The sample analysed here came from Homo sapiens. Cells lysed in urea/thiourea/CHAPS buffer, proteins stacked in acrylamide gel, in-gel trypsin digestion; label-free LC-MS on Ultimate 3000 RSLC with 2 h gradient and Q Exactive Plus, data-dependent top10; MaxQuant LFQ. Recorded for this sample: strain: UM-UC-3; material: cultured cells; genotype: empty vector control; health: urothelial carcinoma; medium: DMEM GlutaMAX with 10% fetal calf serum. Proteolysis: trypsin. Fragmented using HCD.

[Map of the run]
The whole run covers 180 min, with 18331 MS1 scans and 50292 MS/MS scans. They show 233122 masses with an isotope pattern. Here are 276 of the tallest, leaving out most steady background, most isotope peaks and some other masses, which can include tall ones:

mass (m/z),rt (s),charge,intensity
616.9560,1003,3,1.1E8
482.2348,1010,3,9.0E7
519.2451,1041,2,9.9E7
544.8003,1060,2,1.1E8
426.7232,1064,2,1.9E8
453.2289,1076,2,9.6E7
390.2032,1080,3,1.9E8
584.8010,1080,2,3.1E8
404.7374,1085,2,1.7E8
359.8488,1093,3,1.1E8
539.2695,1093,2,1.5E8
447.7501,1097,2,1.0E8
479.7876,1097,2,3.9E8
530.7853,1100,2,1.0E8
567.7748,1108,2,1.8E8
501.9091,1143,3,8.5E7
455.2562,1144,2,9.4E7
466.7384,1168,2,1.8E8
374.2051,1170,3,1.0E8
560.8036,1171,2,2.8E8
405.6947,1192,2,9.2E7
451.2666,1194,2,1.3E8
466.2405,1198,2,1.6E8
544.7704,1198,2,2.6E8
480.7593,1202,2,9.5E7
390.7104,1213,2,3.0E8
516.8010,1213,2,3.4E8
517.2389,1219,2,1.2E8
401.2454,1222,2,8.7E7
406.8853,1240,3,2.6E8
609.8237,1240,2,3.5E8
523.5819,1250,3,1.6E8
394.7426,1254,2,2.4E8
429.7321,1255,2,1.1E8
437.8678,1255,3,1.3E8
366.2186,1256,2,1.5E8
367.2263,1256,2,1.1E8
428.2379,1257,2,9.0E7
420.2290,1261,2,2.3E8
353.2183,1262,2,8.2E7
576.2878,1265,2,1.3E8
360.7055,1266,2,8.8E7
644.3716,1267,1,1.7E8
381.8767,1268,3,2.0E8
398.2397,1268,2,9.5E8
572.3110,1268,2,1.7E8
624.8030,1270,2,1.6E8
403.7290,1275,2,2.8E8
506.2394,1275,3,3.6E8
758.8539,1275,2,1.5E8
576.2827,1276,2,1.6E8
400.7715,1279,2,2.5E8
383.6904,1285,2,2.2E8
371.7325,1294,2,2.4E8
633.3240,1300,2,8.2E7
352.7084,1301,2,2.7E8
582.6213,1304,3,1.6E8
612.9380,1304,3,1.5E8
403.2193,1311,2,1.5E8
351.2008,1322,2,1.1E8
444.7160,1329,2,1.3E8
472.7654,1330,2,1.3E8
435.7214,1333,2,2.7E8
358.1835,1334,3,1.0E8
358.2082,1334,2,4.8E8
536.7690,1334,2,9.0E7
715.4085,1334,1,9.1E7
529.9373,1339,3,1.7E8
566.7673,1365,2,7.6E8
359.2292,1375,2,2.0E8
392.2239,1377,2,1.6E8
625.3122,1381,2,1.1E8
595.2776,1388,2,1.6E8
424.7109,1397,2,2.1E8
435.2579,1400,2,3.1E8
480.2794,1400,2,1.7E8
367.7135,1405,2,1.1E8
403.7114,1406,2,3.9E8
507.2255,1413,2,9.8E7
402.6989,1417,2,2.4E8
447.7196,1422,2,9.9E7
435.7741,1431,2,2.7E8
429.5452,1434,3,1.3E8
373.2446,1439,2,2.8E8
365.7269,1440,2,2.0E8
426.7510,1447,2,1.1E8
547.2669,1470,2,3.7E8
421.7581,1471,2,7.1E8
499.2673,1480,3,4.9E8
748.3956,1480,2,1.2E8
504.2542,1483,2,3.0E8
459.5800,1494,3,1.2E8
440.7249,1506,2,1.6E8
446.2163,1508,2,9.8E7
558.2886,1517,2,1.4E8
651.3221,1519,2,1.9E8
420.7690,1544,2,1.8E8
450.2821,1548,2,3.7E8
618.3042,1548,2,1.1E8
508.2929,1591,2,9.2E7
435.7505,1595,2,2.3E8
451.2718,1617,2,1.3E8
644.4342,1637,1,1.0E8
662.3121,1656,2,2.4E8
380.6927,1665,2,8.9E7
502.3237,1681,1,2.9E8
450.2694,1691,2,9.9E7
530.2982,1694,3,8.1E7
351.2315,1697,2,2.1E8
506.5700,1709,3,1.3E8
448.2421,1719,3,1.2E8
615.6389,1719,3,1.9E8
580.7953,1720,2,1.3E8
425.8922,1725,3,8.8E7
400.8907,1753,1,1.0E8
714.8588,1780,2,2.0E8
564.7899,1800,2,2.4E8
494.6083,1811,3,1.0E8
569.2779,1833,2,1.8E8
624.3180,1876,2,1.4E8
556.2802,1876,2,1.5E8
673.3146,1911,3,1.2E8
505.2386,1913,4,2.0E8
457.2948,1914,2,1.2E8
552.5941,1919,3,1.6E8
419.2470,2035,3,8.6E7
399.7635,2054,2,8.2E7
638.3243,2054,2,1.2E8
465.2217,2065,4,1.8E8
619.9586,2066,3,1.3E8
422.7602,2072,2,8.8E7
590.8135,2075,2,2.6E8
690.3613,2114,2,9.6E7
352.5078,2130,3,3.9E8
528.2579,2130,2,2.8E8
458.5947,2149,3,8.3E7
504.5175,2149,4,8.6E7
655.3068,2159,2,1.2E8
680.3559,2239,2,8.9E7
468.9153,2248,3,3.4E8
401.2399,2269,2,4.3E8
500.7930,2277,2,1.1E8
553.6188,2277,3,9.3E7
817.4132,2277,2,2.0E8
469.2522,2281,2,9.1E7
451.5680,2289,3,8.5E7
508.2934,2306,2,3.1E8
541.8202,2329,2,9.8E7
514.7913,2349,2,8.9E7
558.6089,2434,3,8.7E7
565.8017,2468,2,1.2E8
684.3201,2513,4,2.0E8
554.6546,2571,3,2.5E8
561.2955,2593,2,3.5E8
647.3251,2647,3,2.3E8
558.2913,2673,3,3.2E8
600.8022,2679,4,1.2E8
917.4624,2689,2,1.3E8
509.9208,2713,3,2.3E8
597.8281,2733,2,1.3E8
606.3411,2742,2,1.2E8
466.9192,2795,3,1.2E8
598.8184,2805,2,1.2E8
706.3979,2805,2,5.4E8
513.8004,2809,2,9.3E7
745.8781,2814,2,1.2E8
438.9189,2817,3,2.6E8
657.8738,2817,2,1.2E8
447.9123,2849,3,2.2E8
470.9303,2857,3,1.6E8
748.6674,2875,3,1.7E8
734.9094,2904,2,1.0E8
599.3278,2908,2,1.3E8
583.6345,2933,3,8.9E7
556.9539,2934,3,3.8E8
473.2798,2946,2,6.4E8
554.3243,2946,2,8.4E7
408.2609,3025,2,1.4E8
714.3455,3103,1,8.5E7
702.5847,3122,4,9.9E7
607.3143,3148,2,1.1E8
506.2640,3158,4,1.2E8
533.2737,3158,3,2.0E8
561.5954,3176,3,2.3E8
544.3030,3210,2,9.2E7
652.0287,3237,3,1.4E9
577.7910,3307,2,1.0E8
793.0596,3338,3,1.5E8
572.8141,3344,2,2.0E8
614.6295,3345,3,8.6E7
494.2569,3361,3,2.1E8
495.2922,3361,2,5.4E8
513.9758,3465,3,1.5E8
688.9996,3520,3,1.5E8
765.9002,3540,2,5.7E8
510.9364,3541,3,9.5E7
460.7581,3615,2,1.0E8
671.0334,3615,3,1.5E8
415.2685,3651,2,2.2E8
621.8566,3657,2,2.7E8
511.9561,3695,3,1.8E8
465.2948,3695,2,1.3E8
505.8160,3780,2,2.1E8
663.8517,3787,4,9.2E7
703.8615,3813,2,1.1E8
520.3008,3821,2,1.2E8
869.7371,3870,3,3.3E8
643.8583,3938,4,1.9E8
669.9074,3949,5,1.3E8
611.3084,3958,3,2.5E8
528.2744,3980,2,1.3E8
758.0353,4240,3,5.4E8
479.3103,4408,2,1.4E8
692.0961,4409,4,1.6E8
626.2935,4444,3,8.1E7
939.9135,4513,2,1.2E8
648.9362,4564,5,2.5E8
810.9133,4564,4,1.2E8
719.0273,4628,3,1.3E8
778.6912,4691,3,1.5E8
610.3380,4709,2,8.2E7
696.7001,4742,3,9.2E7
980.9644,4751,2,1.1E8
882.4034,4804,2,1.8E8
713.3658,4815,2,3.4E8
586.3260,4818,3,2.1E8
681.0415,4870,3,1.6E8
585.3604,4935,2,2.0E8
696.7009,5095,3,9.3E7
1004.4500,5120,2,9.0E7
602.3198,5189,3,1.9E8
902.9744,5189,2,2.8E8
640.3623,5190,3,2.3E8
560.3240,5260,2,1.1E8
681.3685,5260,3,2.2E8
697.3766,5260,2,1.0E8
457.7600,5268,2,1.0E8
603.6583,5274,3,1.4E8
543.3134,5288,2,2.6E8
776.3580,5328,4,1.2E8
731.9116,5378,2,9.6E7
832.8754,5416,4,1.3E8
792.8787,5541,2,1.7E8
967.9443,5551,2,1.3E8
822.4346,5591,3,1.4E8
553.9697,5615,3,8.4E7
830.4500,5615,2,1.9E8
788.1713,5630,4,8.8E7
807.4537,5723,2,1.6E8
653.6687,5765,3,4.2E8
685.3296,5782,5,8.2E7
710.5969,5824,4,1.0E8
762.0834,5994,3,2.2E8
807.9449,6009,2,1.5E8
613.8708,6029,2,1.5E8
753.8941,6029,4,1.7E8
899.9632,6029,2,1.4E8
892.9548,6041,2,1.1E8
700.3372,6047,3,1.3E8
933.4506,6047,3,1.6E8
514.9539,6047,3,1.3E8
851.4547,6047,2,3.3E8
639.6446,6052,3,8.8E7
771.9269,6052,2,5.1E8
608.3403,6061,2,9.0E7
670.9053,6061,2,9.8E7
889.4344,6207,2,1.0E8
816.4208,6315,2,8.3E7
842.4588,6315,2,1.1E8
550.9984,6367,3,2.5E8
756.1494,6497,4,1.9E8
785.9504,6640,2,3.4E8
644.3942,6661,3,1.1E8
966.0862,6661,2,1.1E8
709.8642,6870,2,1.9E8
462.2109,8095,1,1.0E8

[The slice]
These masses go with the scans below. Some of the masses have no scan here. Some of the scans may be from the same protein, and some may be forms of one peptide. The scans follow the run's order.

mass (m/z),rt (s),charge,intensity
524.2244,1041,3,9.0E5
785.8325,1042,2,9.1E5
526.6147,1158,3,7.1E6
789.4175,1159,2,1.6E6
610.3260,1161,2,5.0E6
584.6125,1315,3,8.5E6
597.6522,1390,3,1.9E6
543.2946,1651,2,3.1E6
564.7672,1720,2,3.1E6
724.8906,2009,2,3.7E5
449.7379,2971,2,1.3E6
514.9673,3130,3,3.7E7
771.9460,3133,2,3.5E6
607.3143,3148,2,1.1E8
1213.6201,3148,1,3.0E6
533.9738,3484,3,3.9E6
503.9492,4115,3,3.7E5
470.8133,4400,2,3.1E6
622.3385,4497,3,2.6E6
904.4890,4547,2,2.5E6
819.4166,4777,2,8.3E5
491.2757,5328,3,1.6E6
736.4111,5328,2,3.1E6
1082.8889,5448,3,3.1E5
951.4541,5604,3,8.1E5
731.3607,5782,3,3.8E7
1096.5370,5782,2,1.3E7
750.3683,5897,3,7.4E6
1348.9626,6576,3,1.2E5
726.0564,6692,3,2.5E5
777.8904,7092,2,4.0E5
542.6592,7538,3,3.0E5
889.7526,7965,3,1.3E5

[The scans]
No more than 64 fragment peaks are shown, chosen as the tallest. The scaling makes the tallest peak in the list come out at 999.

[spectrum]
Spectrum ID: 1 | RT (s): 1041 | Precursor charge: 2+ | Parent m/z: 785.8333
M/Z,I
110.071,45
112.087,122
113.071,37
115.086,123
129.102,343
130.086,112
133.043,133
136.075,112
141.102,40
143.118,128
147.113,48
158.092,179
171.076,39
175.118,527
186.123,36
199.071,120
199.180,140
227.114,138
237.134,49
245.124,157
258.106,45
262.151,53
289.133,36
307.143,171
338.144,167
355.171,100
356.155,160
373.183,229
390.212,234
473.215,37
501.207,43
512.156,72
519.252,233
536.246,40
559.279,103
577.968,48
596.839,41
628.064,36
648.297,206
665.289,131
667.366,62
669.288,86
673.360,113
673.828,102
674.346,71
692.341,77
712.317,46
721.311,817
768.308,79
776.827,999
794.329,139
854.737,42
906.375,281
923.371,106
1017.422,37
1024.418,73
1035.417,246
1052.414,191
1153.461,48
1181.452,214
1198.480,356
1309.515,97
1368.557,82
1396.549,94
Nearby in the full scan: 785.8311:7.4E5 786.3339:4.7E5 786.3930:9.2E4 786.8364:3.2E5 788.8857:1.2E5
Peaks accounted for: 175.118 [y1], 262.151 [y2], 390.212 [y3], 519.252 [y4], 648.297 [y5], 906.375 [y7], 1035.417 [y8], 1198.480 [y9], 721.311 [y11 2+], 373.183 [b3], 536.246 [b4], 665.289 [b5], 794.329 [b6], 923.371 [b7], 1052.414 [b8], 1181.452 [b9], 1309.515 [b10], 1396.549 [b11], 158.092 [y1-NH3], 245.124 [y2-NH3], 1017.422 [y8-H2O], 669.288 [y10-NH3 2+], 199.071 [b2-H2O], 355.171 [b3-H2O], 356.155 [b3-NH3], 1024.418 [a8], 1153.461 [a9], 1368.557 [a11], 776.827 [precursor-H2O 2+], 258.106 [EQ internal], 112.087 [imm R-NH3], 136.075 [imm Y]
Suggested sequence: ESRYEEEEEQSR, 99%
Source protein: FACT complex subunit SPT16 (SUPT16H, Q9Y5B9)

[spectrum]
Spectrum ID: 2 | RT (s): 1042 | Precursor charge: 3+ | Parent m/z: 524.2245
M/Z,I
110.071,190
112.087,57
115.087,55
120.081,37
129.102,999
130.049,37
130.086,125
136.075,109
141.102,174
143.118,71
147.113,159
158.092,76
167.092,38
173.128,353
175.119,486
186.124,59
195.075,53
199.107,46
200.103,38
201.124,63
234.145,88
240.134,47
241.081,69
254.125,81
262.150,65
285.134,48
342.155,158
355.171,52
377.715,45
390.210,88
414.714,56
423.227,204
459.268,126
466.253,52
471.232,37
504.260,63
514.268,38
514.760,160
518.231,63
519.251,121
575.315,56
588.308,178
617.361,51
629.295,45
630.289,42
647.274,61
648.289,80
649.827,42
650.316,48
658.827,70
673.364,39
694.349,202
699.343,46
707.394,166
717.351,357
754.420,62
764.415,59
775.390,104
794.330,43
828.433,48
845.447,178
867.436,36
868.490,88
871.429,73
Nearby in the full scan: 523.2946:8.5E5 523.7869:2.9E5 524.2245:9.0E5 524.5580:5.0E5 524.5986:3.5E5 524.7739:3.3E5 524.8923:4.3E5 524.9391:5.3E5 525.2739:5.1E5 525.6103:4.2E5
Same neutral mass as scan 1, in a different charge state and at about the same time. Shared peaks include scan 1's b6, y1, y2, y3, y4 and y5.
Peaks accounted for: 175.119 [y1], 262.150 [y2], 390.210 [y3], 519.251 [y4], 648.289 [y5], 794.330 [b6], 158.092 [y1-NH3], 630.289 [y5-H2O], 355.171 [b3-H2O], 647.274 [b5-H2O], 112.087 [imm R-NH3], 136.075 [imm Y]
Suggested sequence: ESRYEEEEEQSR, 99%
Source protein: FACT complex subunit SPT16 (SUPT16H, Q9Y5B9)

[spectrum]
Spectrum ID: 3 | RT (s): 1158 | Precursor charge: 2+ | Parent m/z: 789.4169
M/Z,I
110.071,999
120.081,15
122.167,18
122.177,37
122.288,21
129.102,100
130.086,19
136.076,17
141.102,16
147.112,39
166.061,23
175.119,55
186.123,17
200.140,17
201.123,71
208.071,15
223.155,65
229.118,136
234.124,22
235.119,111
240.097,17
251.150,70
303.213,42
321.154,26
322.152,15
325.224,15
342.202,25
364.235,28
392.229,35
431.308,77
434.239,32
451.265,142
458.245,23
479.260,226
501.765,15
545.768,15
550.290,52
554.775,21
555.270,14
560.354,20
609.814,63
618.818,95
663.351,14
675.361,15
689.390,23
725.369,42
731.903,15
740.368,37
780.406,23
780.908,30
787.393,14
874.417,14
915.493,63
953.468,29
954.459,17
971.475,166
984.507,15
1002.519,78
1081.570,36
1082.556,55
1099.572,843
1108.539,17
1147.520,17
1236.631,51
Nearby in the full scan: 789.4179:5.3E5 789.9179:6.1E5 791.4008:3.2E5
Peaks accounted for: 147.112 [y1], 303.213 [y2], 431.308 [y3], 560.354 [y4], 689.390 [y5], 915.493 [y7], 458.245 [y7 2+], 1002.519 [y8], 501.765 [y8 2+], 1099.572 [y9], 550.290 [y9 2+], 1236.631 [y10], 618.818 [y10 2+], 675.361 [y11 2+], 731.903 [y12 2+], 229.118 [b2], 342.202 [b3], 479.260 [b4], 663.351 [b6], 1147.520 [b10], 129.102 [y1-H2O], 130.086 [y1-NH3], 984.507 [y8-H2O], 1081.570 [y9-H2O], 1082.556 [y9-NH3], 609.814 [y10-H2O 2+], 201.123 [a2], 451.265 [a4], 780.406 [precursor-H2O 2+], 780.908 [precursor-NH3 2+], 223.155 [LH-CO internal], 235.119 [HP internal], 251.150 [LH internal], 322.152 [HPS internal], 364.235 [LLH internal], 110.071 [imm H]
Suggested sequence: DLLHPSPEEEKRK, 99%
Source protein: Small ribosomal subunit protein eS27 (RPS27, P42677)

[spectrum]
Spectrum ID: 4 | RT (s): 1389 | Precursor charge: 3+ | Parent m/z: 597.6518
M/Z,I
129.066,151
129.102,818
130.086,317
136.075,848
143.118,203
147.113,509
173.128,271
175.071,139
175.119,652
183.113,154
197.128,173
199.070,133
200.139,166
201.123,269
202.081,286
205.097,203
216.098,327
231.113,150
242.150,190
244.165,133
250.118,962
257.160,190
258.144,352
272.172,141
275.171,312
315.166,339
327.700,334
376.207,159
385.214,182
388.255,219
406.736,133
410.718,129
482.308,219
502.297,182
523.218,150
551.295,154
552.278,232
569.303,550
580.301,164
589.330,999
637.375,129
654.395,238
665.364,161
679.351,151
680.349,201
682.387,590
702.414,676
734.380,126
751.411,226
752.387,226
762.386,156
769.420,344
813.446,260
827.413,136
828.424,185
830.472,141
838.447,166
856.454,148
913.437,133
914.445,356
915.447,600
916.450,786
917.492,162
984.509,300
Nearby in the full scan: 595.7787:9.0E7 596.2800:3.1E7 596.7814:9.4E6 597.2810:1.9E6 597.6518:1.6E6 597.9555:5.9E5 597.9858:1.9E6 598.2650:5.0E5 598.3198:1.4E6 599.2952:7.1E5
Peaks accounted for: 147.113 [y1], 751.411 [y7], 376.207 [y7 2+], 838.447 [y8], 569.303 [b6], 129.102 [y1-H2O], 130.086 [y1-NH3], 734.380 [y7-NH3], 410.718 [y8-H2O 2+], 665.364 [y12-H2O 2+], 551.295 [b6-H2O], 552.278 [b6-NH3]
Suggested sequence: ATGNPKHPFSKFGTGNK via the M+3 peak, 45%; MISEELVAASRTQVQK via the M+1 peak, 15%
Source protein: Insulin-degrading enzyme (IDE, P14735), if the peptide is right

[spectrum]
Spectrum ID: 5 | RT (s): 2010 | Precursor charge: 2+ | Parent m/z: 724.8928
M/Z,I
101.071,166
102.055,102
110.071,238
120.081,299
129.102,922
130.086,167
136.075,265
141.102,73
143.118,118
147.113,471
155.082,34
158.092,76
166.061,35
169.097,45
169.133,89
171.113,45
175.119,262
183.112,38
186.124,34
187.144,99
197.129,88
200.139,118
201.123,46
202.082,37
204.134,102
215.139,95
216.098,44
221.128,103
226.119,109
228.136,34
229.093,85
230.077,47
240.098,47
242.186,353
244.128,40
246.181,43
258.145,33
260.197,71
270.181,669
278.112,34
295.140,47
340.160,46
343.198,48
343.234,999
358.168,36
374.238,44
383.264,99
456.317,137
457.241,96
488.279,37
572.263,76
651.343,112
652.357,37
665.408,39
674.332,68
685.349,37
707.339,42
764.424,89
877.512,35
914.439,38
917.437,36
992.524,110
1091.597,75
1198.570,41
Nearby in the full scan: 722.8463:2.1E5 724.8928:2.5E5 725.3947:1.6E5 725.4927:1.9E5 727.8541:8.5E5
Peaks accounted for: 147.113 [y1], 260.197 [y2], 374.238 [y3], 488.279 [y4], 651.343 [y5], 764.424 [y6], 877.512 [y7], 992.524 [y8], 1091.597 [y9], 230.077 [b2], 358.168 [b3], 457.241 [b4], 572.263 [b5], 685.349 [b6], 129.102 [y1-H2O], 130.086 [y1-NH3], 242.186 [y2-H2O], 340.160 [b3-H2O], 202.082 [a2], 343.198 [DKV internal], 136.075 [imm Y]
Suggested sequence: [Carbamidomethyl]-GDKVDILYNNIK, 70%
Source protein: FACT complex subunit SPT16 (SUPT16H, Q9Y5B9), if the peptide is right

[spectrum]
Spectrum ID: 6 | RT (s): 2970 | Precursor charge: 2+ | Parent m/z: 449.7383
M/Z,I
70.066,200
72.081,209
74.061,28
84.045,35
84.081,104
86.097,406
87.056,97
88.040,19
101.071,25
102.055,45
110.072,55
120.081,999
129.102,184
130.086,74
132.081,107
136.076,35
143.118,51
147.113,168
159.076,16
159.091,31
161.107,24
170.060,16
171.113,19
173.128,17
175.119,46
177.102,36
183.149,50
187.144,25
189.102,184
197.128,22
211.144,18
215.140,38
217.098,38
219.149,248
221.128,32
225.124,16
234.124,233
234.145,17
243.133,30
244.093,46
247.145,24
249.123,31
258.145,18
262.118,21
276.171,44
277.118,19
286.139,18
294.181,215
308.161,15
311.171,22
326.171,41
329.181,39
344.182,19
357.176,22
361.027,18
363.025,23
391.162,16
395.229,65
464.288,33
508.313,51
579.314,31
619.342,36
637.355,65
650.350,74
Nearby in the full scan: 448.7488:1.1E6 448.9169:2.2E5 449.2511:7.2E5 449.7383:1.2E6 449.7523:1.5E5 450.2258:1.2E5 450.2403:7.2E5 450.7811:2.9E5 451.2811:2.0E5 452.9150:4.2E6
Peaks accounted for: 147.113 [y1], 294.181 [y2], 395.229 [y3], 508.313 [y4], 637.355 [y5], 262.118 [b2], 391.162 [b3], 129.102 [y1-H2O], 130.086 [y1-NH3], 276.171 [y2-H2O], 619.342 [y5-H2O], 87.056 [a1], 234.124 [a2], 187.144 [LT-CO internal], 197.128 [LT-H2O internal], 215.140 [LT internal], 221.128 [TF-CO internal], 225.124 [EL-H2O internal], 243.133 [EL internal], 249.123 [TF internal], 277.118 [FE internal], 326.171 [ELT-H2O internal], 344.182 [ELT internal], 74.061 [imm T], 84.045 [imm E-H2O], 84.081 [imm K-NH3], 86.097 [imm L/I], 102.055 [imm E], 120.081 [imm F]
Suggested sequence: [Carbamidomethyl]-GFELTFK, 75%
Source protein: Dolichyl-diphosphooligosaccharide--protein glycosyltransferase 48 kDa subunit (DDOST, P39656), if the peptide is right

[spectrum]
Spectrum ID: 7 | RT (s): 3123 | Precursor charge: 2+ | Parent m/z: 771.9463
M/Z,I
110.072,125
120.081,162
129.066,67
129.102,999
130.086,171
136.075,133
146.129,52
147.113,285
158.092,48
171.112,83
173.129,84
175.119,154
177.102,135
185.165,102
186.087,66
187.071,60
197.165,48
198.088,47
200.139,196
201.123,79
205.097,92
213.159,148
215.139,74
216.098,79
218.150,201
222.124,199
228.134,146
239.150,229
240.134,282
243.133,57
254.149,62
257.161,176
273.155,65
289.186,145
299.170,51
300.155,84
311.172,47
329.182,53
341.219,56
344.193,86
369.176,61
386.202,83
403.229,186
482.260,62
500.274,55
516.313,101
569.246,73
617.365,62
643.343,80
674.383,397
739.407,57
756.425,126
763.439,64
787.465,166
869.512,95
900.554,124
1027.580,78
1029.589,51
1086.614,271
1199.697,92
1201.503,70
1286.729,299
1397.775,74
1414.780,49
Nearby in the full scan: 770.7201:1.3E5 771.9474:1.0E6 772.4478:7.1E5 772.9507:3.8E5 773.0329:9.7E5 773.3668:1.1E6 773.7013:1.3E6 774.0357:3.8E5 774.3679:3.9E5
Peaks accounted for: 147.113 [y1], 218.150 [y2], 289.186 [y3], 403.229 [y4], 516.313 [y5], 617.365 [y6], 674.383 [y7], 787.465 [y8], 900.554 [y9], 1029.589 [y10], 1086.614 [y11], 1199.697 [y12], 1286.729 [y13], 1414.780 [y14], 257.161 [b2], 344.193 [b3], 643.343 [b6], 756.425 [b7], 869.512 [b8], 1027.580 [b10], 129.102 [y1-H2O], 130.086 [y1-NH3], 200.139 [y2-H2O], 201.123 [y2-NH3], 386.202 [y4-NH3], 329.182 [y7-NH3 2+], 239.150 [b2-H2O], 240.134 [b2-NH3], 763.439 [precursor-NH3 2+], 158.092 [NA-CO internal], 171.112 [LG internal], 186.087 [NA internal], 187.071 [GE internal], 198.088 [QS-H2O internal], 215.139 [TL internal], 216.098 [QS internal], 228.134 [LN internal], 243.133 [EL internal], 299.170 [LNA internal], 300.155 [LGE internal]
Suggested sequence: KQSLGELIGTLNAAK, 99%
Source protein: Triosephosphate isomerase (TPI1, P60174)

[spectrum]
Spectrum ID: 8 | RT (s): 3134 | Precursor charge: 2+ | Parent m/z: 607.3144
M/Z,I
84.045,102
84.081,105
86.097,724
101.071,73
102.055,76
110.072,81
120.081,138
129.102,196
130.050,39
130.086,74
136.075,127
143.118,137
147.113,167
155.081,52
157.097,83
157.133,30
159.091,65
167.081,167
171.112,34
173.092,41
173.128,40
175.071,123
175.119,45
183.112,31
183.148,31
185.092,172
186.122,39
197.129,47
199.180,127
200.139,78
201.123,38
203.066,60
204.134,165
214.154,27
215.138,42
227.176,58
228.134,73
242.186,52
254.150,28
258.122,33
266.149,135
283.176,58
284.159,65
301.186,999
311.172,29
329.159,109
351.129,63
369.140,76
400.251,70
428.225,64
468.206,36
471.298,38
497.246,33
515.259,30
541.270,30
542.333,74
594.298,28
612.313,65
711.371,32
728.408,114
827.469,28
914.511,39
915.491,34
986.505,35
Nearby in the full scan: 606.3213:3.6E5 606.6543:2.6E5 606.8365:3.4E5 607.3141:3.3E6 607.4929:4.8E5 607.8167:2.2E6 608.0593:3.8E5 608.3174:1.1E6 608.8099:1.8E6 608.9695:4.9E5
Peaks accounted for: 147.113 [y1], 204.134 [y2], 301.186 [y3], 400.251 [y4], 471.298 [y5], 542.333 [y6], 728.408 [y7], 827.469 [y8], 914.511 [y9], 203.066 [b2], 129.102 [y1-H2O], 130.086 [y1-NH3], 186.122 [y2-H2O], 283.176 [y3-H2O], 284.159 [y3-NH3], 369.140 [b4-H2O], 468.206 [b5-H2O], 175.071 [a2], 254.150 [VPG internal], 329.159 [WAA internal], 612.313 [PSVWAA internal], 84.081 [imm K-NH3], 159.091 [imm W]
Suggested sequence: DSPSVWAAVPGK, 99%
Source protein: Profilin-1 (PFN1, P07737)

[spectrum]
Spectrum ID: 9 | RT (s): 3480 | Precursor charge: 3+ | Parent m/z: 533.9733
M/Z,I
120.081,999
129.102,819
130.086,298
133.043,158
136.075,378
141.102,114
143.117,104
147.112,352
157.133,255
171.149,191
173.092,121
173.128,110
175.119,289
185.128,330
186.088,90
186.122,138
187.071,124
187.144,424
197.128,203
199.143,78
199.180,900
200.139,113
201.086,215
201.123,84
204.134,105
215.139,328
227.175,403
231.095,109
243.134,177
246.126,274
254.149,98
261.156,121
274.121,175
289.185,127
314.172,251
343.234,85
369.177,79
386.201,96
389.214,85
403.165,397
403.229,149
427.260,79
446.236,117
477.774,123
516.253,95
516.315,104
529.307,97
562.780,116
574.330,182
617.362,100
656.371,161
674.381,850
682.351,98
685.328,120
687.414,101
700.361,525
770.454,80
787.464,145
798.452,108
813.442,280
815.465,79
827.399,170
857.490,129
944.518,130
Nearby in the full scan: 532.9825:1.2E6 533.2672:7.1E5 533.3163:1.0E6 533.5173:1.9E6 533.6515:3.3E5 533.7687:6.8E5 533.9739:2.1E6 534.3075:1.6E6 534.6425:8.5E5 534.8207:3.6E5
Against scan 7, the neutral mass is about 57.02 Da heavier. Recurring here: that scan's y1, y3, y4, y5, y6, y7 and y8. Moved by the same mass: that scan's b6 to 700.361, b7 to 813.442.
Peaks accounted for: 147.112 [y1], 289.185 [y3], 403.229 [y4], 516.315 [y5], 617.362 [y6], 674.381 [y7], 787.464 [y8], 186.122 [b1], 700.361 [b6], 813.442 [b7], 656.371 [b12 2+], 129.102 [y1-H2O], 130.086 [y1-NH3], 200.139 [y2-H2O], 201.123 [y2-NH3], 386.201 [y4-NH3], 682.351 [b6-H2O]
Suggested sequence: [Carbamidomethyl]-KQSLGELIGTLNAAK, 60%; K[Carbamidomethyl]QSLGELIGTLNAAK, 15%
Source protein: Triosephosphate isomerase (TPI1, P60174), if the peptide is right

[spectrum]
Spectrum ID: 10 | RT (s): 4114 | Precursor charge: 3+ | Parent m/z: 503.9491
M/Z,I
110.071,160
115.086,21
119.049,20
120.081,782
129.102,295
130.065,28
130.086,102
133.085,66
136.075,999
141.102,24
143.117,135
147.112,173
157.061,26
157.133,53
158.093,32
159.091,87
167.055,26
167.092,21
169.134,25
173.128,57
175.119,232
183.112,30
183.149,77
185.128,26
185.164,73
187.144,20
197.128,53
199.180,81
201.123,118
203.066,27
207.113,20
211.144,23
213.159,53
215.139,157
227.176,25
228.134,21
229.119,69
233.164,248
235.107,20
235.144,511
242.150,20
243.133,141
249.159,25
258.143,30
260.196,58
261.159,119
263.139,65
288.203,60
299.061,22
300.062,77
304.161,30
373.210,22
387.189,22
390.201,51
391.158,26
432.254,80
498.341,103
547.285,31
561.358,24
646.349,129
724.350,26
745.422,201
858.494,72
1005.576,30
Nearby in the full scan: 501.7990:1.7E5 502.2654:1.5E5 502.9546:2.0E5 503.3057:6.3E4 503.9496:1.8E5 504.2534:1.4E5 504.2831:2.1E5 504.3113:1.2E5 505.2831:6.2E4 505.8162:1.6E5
Peaks accounted for: 175.119 [y1], 304.161 [y2], 432.254 [y3], 547.285 [y4], 646.349 [y5], 745.422 [y6], 373.210 [y6 2+], 858.494 [y7], 1005.576 [y8], 263.139 [b2], 158.093 [y1-NH3], 235.144 [a2], 185.164 [IV-CO internal], 201.123 [VE-CO internal], 213.159 [IV internal], 215.139 [EL-CO internal], 229.119 [VE internal], 233.164 [LF-CO internal], 243.133 [EL internal], 258.143 [KE internal], 261.159 [LF internal], 390.201 [ELF internal], 120.081 [imm F], 136.075 [imm Y]
Suggested sequence: YVELFIVVDKER, 99%
Source protein: Disintegrin and metalloproteinase domain-containing protein 9 (ADAM9, Q13443)

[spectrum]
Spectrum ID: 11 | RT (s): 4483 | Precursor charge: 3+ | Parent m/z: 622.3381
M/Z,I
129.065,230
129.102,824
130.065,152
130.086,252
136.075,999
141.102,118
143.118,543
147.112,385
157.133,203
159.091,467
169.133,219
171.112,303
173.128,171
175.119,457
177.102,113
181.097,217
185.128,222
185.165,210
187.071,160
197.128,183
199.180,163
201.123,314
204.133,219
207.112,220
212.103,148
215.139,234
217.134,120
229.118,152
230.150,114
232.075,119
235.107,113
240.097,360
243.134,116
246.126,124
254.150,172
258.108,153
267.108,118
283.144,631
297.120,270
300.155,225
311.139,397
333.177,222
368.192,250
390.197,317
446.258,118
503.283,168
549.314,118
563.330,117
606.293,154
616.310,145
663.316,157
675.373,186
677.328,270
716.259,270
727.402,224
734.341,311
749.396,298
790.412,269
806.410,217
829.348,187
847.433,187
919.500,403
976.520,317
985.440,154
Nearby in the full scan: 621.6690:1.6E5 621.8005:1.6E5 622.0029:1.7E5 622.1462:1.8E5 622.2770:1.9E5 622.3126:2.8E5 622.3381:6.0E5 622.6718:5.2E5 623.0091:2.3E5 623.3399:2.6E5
Peaks accounted for: 147.112 [y1], 333.177 [y3], 446.258 [y4], 606.293 [y5], 677.328 [y6], 790.412 [y7], 171.112 [b2], 549.314 [b5], 749.396 [b7], 806.410 [b8], 919.500 [b9], 976.520 [b10], 129.102 [y1-H2O], 130.086 [y1-NH3], 143.118 [a2], 240.097 [AEG-H2O internal], 258.108 [AEG internal], 300.155 [EGL internal]
Suggested sequence: VAH[Carbamidomethyl]ALAEGLGVIAC[Carbamidomethyl]IGEK, 55%; [Carbamidomethyl]-VAHALAEGLGVIAC[Carbamidomethyl]IGEK, 10%; VAHALAE[Carbamidomethyl]GLGVIAC[Carbamidomethyl]IGEK, 5%
Source protein: Triosephosphate isomerase (TPI1, P60174), if the peptide is right

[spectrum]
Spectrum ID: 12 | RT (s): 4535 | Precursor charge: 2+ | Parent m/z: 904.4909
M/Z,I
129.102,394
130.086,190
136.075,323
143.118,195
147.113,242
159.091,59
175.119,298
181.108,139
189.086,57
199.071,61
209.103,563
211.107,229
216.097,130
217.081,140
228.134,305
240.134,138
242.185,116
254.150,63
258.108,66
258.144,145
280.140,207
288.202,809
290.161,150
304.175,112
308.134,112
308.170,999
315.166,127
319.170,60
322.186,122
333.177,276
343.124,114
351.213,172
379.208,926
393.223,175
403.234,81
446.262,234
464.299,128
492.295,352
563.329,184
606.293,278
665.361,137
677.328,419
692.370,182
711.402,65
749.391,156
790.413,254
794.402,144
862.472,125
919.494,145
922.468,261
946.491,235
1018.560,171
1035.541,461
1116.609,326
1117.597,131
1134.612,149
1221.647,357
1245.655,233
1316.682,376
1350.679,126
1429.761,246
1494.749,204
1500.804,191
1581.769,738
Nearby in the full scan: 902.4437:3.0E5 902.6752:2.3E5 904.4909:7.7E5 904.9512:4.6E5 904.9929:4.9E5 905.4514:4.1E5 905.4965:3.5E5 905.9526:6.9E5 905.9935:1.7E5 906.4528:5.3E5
Peaks accounted for: 147.113 [y1], 333.177 [y3], 446.262 [y4], 606.293 [y5], 677.328 [y6], 790.413 [y7], 946.491 [y9], 1116.609 [y11], 1245.655 [y12], 1316.682 [y13], 1429.761 [y14], 1500.804 [y15], 308.170 [b3], 379.208 [b4], 492.295 [b5], 563.329 [b6], 692.370 [b7], 749.391 [b8], 862.472 [b9], 919.494 [b10], 1018.560 [b11], 129.102 [y1-H2O], 130.086 [y1-NH3], 258.144 [y2-H2O], 315.166 [y3-H2O], 290.161 [b3-H2O], 143.118 [a2], 351.213 [a4], 464.299 [a5], 181.108 [AH-CO internal], 209.103 [AH internal], 228.134 [GLG internal], 258.108 [AEG internal], 280.140 [AHA internal], 322.186 [HAL internal], 393.223 [AHAL internal]
Suggested sequence: VAHALAEGLGVIAC[Carbamidomethyl]IGEK, 99%
Source protein: Triosephosphate isomerase (TPI1, P60174)

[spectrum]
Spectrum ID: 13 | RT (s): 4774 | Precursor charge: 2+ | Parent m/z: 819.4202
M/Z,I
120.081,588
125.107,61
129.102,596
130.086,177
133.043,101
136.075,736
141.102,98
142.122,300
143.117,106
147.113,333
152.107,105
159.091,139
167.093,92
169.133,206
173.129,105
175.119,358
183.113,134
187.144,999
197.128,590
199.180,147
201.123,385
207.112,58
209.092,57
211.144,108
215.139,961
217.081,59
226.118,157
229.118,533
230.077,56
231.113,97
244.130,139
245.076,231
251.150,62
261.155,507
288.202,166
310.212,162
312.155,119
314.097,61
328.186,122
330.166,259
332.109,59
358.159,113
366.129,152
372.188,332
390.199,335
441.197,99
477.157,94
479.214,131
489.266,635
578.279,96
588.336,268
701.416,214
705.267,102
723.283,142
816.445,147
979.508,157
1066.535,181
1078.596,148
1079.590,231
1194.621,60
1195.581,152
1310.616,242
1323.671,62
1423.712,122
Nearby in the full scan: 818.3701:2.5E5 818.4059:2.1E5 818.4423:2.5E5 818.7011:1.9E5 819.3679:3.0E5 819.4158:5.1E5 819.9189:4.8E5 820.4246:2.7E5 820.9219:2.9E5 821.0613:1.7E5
Peaks accounted for: 147.113 [y1], 261.155 [y2], 390.199 [y3], 489.266 [y4], 588.336 [y5], 701.416 [y6], 816.445 [y7], 979.508 [y8], 1066.535 [y9], 1195.581 [y10], 1310.616 [y11], 215.139 [b2], 129.102 [y1-H2O], 130.086 [y1-NH3], 244.130 [y2-NH3], 372.188 [y3-H2O], 197.128 [b2-H2O], 310.212 [b3-H2O], 187.144 [a2], 201.123 [LD-CO internal], 217.081 [ES internal], 229.118 [LD internal], 245.076 [DE internal], 312.155 [TLD-H2O internal], 314.097 [DES-H2O internal], 328.186 [DLV internal], 330.166 [TLD internal], 332.109 [DES internal], 358.159 [LDE internal], 366.129 [SYD internal], 479.214 [SYDL internal], 136.075 [imm Y]
Suggested sequence: LTLDESYDLVVENK, 99%
Source protein: SEC23-interacting protein (SEC23IP, Q9Y6Y8)

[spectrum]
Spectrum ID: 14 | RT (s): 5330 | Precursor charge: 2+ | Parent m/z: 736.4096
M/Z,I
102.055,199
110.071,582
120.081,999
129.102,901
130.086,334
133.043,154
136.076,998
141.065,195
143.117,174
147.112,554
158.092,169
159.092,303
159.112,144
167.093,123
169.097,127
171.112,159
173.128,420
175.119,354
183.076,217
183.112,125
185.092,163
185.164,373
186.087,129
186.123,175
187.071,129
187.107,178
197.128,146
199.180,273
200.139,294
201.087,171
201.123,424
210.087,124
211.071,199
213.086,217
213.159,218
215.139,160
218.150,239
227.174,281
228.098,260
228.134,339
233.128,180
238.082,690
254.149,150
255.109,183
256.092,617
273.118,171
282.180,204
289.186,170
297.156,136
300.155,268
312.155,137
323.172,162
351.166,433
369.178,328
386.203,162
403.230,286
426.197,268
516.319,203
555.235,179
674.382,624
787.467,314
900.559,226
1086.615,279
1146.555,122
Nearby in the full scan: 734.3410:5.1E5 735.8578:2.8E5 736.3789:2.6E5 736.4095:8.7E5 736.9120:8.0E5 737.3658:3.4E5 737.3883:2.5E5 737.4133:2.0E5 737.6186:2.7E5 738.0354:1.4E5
Compared with scan 7, the neutral mass is about 71.07 Da lighter. Shared peaks include that scan's y2, y3, y4, y5, y7, y8, y9 and y11. Moved by the same mass: that scan's b2 to 186.087 (b1 here), b3 to 273.118 (b2 here).
Peaks accounted for: 147.112 [y1], 218.150 [y2], 289.186 [y3], 403.230 [y4], 516.319 [y5], 674.382 [y7], 787.467 [y8], 900.559 [y9], 1086.615 [y11], 186.087 [b1], 273.118 [b2], 386.203 [b3], 129.102 [y1-H2O], 130.086 [y1-NH3], 200.139 [y2-H2O], 201.123 [y2-NH3], 255.109 [b2-H2O], 256.092 [b2-NH3], 369.178 [b3-NH3], 426.197 [b4-NH3], 555.235 [b5-NH3], 158.092 [a1], 300.155 [LGE internal], 102.055 [imm E]
Suggested sequence: [Carbamidomethyl]-QSLGELIGTLNAAK, 85%
Source protein: Triosephosphate isomerase (TPI1, P60174)

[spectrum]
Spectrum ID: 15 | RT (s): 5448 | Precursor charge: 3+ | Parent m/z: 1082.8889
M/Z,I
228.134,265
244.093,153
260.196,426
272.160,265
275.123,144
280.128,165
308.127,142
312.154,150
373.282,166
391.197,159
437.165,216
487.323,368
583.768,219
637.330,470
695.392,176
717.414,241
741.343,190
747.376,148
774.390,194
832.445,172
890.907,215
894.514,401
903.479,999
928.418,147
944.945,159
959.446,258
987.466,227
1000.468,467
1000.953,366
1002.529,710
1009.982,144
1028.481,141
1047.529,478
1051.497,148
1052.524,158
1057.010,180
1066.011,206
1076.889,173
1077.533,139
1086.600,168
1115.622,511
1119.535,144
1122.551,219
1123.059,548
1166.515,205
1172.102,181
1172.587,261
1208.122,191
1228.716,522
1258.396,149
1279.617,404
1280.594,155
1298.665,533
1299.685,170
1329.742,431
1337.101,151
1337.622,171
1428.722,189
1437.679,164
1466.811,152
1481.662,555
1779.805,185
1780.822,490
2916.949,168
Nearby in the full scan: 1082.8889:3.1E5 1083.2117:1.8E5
Peaks accounted for: 260.196 [y2], 373.282 [y3], 487.323 [y4], 717.414 [y6], 832.445 [y7], 903.479 [y8], 1002.529 [y9], 1115.622 [y10], 1228.716 [y11], 1329.742 [y12], 1466.811 [y13], 272.160 [b3], 637.330 [b6], 774.390 [b7], 1051.497 [b9], 1166.515 [b10], 583.768 [b10 2+], 1279.617 [b11], 1481.662 [b13], 741.343 [b13 2+], 1779.805 [b16], 1066.011 [b19 2+], 1122.551 [b20 2+], 1172.102 [b21 2+], 1000.468 [b18-H2O 2+], 1000.953 [b18-NH3 2+], 1057.010 [b19-H2O 2+], 1076.889 [precursor-NH3 3+], 228.134 [NL internal], 244.093 [EN internal], 275.123 [HH internal], 1123.059 [b20 2+ M+1], 1780.822 [b16 M+1]
Suggested sequence: TAVIDHHNYDISDLGQHTLIVADTENLLK via the M+1 peak, 60%; TAVIDHHNYDISDLGQ[Deamidated]HTLIVADTENLLK, 30%
Source protein: Dolichyl-diphosphooligosaccharide--protein glycosyltransferase 48 kDa subunit (DDOST, P39656)

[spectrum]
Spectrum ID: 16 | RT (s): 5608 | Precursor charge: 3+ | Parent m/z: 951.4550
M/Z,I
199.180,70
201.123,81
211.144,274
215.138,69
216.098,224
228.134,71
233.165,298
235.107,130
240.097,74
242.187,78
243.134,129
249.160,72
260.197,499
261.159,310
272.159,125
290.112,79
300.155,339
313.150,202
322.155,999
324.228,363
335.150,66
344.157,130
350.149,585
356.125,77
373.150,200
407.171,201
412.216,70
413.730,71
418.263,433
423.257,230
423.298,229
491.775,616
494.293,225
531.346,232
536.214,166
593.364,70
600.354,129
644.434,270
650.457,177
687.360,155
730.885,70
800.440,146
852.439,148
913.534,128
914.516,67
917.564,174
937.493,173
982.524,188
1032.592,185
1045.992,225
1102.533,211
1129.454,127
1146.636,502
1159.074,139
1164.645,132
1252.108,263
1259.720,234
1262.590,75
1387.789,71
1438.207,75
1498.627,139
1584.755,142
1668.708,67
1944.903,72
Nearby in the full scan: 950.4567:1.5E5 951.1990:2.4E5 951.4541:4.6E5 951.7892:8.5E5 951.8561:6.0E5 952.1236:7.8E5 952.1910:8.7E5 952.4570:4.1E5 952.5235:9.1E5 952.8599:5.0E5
Peaks accounted for: 260.197 [y2], 423.257 [y3], 494.293 [y4], 593.364 [y5], 937.493 [y8], 1584.755 [y13], 1045.992 [y17 2+], 1102.533 [y18 2+], 1159.074 [y19 2+], 1252.108 [y21 2+], 350.149 [b2], 407.171 [b3], 536.214 [b4], 242.187 [y2-H2O], 322.155 [a2], 300.155 [GEI internal], 344.157 [SQQ internal], 373.150 [WGE internal]
Suggested sequence: YWGEIISQQYNFDRDNTEVAYLK, 99%
Source protein: Insulin-degrading enzyme (IDE, P14735)

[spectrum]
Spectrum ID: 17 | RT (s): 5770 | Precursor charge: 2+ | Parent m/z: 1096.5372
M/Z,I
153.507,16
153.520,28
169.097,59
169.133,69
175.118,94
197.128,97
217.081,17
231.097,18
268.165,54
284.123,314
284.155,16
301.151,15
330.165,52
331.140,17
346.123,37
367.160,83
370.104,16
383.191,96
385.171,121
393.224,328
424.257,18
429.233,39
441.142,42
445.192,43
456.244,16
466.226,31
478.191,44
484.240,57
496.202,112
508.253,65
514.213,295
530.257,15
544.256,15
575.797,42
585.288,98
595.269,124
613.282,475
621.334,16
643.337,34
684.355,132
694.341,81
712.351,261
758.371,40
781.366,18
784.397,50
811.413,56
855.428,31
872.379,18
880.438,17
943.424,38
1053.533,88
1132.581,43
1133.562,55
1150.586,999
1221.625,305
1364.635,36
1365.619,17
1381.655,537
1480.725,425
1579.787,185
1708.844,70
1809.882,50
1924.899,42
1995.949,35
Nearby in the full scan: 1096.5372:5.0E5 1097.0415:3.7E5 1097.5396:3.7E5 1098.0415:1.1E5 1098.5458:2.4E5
Peaks accounted for: 175.118 [y1], 393.224 [y3], 508.253 [y4], 621.334 [y5], 784.397 [y6], 855.428 [y7], 1053.533 [y9], 1150.586 [y10], 575.797 [y10 2+], 1221.625 [y11], 1381.655 [y12], 1480.725 [y13], 1579.787 [y14], 1708.844 [y15], 1809.882 [y16], 1924.899 [y17], 1995.949 [y18], 197.128 [b2], 268.165 [b3], 383.191 [b4], 484.240 [b5], 613.282 [b6], 712.351 [b7], 811.413 [b8], 1132.581 [y10-H2O], 1133.562 [y10-NH3], 1364.635 [y12-NH3], 466.226 [b5-H2O], 595.269 [b6-H2O], 694.341 [b7-H2O], 169.133 [a2], 456.244 [a5], 585.288 [a6], 684.355 [a7], 169.097 [PA internal], 217.081 [DT internal], 231.097 [TE internal], 284.123 [PAD internal], 330.165 [TEV internal], 331.140 [VC[Carbamidomethyl]A internal], 346.123 [DTE internal], 385.171 [PADT internal], 429.233 [TEVV internal], 445.192 [DTEV internal], 514.213 [PADTE internal], 530.257 [PPTAY internal]
Suggested sequence: VPADTEVVC[Carbamidomethyl]APPTAYIDFAR, 99%
Source protein: Triosephosphate isomerase (TPI1, P60174)

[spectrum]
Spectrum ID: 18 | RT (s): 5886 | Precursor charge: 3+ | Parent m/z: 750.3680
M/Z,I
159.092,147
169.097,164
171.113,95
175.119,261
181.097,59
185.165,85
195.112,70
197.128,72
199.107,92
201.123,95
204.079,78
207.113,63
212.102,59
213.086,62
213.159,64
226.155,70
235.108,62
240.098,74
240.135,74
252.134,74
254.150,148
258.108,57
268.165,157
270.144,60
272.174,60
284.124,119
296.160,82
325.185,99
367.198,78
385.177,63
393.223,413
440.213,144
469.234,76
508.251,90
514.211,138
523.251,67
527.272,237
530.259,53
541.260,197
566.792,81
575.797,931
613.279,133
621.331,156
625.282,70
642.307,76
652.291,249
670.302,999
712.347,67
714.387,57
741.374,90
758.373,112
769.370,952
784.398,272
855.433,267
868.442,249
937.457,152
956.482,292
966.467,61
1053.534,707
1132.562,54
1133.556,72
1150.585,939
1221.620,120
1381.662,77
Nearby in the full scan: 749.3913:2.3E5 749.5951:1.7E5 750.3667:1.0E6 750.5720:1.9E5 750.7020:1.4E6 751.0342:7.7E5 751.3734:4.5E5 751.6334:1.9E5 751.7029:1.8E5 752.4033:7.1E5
Compared with scan 17, the neutral mass is about 57.02 Da heavier. The peaks in common include scan 17's y5, y6, y7, y9, y10, y10 2+, y11 and y12. Shifted by that mass: scan 17's b2 to 254.150, b3 to 325.185, b4 to 440.213, b5 to 541.260, b6 to 670.302.
Peaks accounted for: 175.119 [y1], 393.223 [y3], 508.251 [y4], 621.331 [y5], 784.398 [y6], 855.433 [y7], 956.482 [y8], 1053.534 [y9], 527.272 [y9 2+], 1150.585 [y10], 575.797 [y10 2+], 1221.620 [y11], 1381.662 [y12], 254.150 [b2], 325.185 [b3], 440.213 [b4], 541.260 [b5], 670.302 [b6], 769.370 [b7], 868.442 [b8], 1133.556 [y10-NH3], 566.792 [y10-H2O 2+], 523.251 [b5-H2O], 652.291 [b6-H2O], 226.155 [a2], 642.307 [a6], 741.374 [a7], 169.097 [PA internal], 171.113 [PT-CO internal], 181.097 [PT-H2O internal], 195.112 [PP internal], 199.107 [PT internal], 207.113 [AY-CO internal], 235.108 [AY internal], 252.134 [PTA-H2O internal], 270.144 [PTA internal], 284.124 [PAD internal], 296.160 [PPT internal], 367.198 [APPT internal], 514.211 [PADTE internal], 530.259 [PPTAY internal], 613.279 [PADTEV internal]
Suggested sequence: [Carbamidomethyl]-VPADTEVVC[Carbamidomethyl]APPTAYIDFAR, 75%
Source protein: Triosephosphate isomerase (TPI1, P60174), if the peptide is right

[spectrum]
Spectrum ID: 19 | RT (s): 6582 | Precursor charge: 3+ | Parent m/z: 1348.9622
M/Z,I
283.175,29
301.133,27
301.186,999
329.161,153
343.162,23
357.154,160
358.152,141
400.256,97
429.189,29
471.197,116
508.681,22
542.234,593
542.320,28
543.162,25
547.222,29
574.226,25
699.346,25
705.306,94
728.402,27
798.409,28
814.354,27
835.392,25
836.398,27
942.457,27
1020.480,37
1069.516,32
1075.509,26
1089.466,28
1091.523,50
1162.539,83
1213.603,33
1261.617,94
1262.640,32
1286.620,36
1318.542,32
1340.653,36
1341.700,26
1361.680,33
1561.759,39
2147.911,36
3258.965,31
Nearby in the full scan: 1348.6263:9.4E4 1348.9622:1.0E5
Peaks accounted for: 301.186 [y3], 400.256 [y4], 542.320 [y6], 728.402 [y7], 1213.603 [y12], 1341.700 [y13], 1561.759 [y15], 283.175 [y3-H2O]
Suggested sequence: MAGWNAYIDNLMADGTC[Carbamidomethyl]QDAAIVGYKDSPSVWAAVPGK via the M+2 peak, 30%; MAGWN[Deamidated]AYIDNLMADGTC[Carbamidomethyl]QDAAIVGYKDSPSVWAAVPGK via the M+1 peak, 15%; MAGWNAYIDN[Deamidated]LMADGTC[Carbamidomethyl]QDAAIVGYKDSPSVWAAVPGK via the M+1 peak, 15%
Source protein: Profilin-1 (PFN1, P07737), if the peptide is right

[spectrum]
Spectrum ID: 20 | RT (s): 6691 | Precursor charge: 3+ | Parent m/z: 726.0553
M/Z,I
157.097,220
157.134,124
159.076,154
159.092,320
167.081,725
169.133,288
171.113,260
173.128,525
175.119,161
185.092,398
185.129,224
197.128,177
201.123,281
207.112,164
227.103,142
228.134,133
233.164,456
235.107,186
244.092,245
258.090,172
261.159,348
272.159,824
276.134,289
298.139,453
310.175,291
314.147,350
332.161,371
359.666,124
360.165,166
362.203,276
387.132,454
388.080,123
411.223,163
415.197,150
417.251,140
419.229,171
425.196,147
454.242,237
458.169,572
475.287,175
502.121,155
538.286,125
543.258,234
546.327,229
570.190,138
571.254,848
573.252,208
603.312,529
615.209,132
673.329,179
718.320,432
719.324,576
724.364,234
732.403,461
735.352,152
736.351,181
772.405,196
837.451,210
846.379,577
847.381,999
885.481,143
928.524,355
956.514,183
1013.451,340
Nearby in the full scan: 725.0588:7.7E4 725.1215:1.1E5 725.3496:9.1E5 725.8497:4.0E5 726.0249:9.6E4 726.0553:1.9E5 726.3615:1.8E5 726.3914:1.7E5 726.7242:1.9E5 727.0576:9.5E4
Peaks accounted for: 362.203 [y4], 475.287 [y5], 546.327 [y6], 732.403 [y7], 928.524 [y9], 673.329 [b5], 772.405 [b6], 885.481 [b7], 956.514 [b8], 159.092 [imm W]
Suggested sequence: DWSK[Carbamidomethyl]VVLAYEPVWAIGTGK, 15%; [Carbamidomethyl]-DWSKVVLAYEPVWAIGTGK, 10%
Source protein: Triosephosphate isomerase (TPI1, P60174), if the peptide is right

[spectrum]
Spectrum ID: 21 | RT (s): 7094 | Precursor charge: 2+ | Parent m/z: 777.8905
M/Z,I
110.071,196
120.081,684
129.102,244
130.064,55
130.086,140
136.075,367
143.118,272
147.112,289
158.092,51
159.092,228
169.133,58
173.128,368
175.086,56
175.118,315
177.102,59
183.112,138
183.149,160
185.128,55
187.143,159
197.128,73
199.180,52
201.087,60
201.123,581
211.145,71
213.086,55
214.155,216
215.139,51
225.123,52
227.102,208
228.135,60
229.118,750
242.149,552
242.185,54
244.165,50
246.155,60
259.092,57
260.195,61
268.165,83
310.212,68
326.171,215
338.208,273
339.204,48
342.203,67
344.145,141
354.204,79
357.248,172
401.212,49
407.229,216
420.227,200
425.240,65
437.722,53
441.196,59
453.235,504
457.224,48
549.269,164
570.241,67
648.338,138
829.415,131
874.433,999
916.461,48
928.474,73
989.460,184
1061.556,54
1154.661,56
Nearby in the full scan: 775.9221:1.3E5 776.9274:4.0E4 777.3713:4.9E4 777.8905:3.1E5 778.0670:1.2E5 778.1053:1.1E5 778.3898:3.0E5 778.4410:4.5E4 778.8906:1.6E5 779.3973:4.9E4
Peaks accounted for: 147.112 [y1], 260.195 [y2], 420.227 [y3], 549.269 [y4], 648.338 [y5], 874.433 [y7], 437.722 [y7 2+], 989.460 [y8], 225.123 [b2], 338.208 [b3], 453.235 [b4], 129.102 [y1-H2O], 130.086 [y1-NH3], 242.185 [y2-H2O], 197.128 [a2], 310.212 [a3], 425.240 [a4], 326.171 [LDP internal], 342.203 [LLD internal], 344.145 [DLD internal], 441.196 [DLDP internal]
Suggested sequence: [Gln->pyro-Glu]-QLLDLDPEVEC[Carbamidomethyl]LK, 99%
Source protein: Golgi phosphoprotein 3 (GOLPH3, Q9H4A6)

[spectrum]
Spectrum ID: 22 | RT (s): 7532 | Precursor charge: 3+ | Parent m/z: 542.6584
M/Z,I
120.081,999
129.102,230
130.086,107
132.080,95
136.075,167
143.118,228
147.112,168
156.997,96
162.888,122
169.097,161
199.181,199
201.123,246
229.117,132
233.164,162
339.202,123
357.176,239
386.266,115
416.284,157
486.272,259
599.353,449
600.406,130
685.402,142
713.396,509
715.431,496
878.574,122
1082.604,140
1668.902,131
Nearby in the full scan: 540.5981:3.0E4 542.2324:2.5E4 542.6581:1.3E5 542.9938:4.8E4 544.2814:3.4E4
Peaks accounted for: 147.112 [y1], 416.284 [y4], 600.406 [y6], 715.431 [y7], 339.202 [b3], 486.272 [b4], 599.353 [b5], 713.396 [b6], 129.102 [y1-H2O], 130.086 [y1-NH3], 143.118 [a1], 685.402 [a6], 169.097 [PA internal], 201.123 [DI-CO internal], 229.117 [DI internal], 357.176 [DIAG internal], 120.081 [imm F]
Suggested sequence: [Carbamidomethyl]-IPAFLNVVDIAGLVK, 75%
Source protein: Obg-like ATPase 1 (OLA1, Q9NTK5), if the peptide is right

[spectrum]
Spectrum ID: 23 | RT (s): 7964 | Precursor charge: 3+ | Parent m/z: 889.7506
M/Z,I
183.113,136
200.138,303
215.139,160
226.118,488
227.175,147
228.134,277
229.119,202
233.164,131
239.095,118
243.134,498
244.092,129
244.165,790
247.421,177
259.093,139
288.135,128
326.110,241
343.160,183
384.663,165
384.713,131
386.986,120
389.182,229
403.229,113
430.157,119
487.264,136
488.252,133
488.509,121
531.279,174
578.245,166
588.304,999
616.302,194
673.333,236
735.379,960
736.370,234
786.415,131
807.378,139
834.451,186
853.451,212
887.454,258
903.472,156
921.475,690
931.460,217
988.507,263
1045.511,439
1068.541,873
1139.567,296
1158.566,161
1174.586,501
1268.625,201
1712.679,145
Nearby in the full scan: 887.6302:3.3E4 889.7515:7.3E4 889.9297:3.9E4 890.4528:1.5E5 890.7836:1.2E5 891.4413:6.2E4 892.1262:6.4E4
Peaks accounted for: 244.165 [y2], 487.264 [y4], 673.333 [y6], 786.415 [y7], 887.454 [y8], 988.507 [y9], 1174.586 [y10], 578.245 [b5]
Suggested sequence: YGDELAWSEVENVWTTLADGWPK via the M+1 peak, 80%; YGDELAWSEVEN[Deamidated]VWTTLADGWPK, 10%
Source protein: Protein furry homolog-like (FRYL, O94915)

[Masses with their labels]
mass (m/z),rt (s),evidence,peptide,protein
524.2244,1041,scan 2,ESRYEEEEEQSR,SUPT16H
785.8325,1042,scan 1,ESRYEEEEEQSR,SUPT16H
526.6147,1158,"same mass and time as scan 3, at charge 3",DLLHPSPEEEKRK,RPS27
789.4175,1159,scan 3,DLLHPSPEEEKRK,RPS27
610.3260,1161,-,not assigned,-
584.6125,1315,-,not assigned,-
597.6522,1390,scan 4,ATGNPKHPFSKFGTGNK via the M+3 peak (only a guess),"IDE, if the peptide is right"
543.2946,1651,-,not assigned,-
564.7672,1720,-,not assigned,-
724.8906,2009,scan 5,[Carbamidomethyl]-GDKVDILYNNIK (uncertain),"SUPT16H, if the peptide is right"
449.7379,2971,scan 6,[Carbamidomethyl]-GFELTFK (uncertain),"DDOST, if the peptide is right"
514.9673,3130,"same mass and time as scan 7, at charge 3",KQSLGELIGTLNAAK,TPI1
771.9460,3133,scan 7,KQSLGELIGTLNAAK,TPI1
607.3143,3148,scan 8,DSPSVWAAVPGK,PFN1
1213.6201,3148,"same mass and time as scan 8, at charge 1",DSPSVWAAVPGK,PFN1
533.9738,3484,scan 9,[Carbamidomethyl]-KQSLGELIGTLNAAK (uncertain),"TPI1, if the peptide is right"
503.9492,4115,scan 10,YVELFIVVDKER,ADAM9
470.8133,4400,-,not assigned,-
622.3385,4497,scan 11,VAH[Carbamidomethyl]ALAEGLGVIAC[Carbamidomethyl]IGEK (uncertain),"TPI1, if the peptide is right"
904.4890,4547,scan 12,VAHALAEGLGVIAC[Carbamidomethyl]IGEK,TPI1
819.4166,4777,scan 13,LTLDESYDLVVENK,SEC23IP
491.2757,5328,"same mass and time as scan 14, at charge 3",[Carbamidomethyl]-QSLGELIGTLNAAK,TPI1
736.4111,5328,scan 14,[Carbamidomethyl]-QSLGELIGTLNAAK,TPI1
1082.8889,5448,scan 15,TAVIDHHNYDISDLGQHTLIVADTENLLK via the M+1 peak (uncertain),DDOST
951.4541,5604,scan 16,YWGEIISQQYNFDRDNTEVAYLK,IDE
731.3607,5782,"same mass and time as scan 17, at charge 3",VPADTEVVC[Carbamidomethyl]APPTAYIDFAR,TPI1
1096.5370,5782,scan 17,VPADTEVVC[Carbamidomethyl]APPTAYIDFAR,TPI1
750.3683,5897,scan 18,[Carbamidomethyl]-VPADTEVVC[Carbamidomethyl]APPTAYIDFAR (uncertain),"TPI1, if the peptide is right"
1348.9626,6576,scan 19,MAGWNAYIDNLMADGTC[Carbamidomethyl]QDAAIVGYKDSPSVWAAVPGK via the M+2 peak (only a guess),"PFN1, if the peptide is right"
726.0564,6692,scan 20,DWSK[Carbamidomethyl]VVLAYEPVWAIGTGK (only a guess),"TPI1, if the peptide is right"
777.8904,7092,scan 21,[Gln->pyro-Glu]-QLLDLDPEVEC[Carbamidomethyl]LK,GOLPH3
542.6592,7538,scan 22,[Carbamidomethyl]-IPAFLNVVDIAGLVK (uncertain),"OLA1, if the peptide is right"
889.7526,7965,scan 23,YGDELAWSEVENVWTTLADGWPK via the M+1 peak (uncertain),FRYL

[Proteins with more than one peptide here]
- Scans 7, 12, 14 and 17: 4 peptides of Triosephosphate isomerase (TPI1, P60174). These scans cover residues 19-53 and 114-131 of its 249 residues. Scans 9, 11, 18 and 20 may belong here too.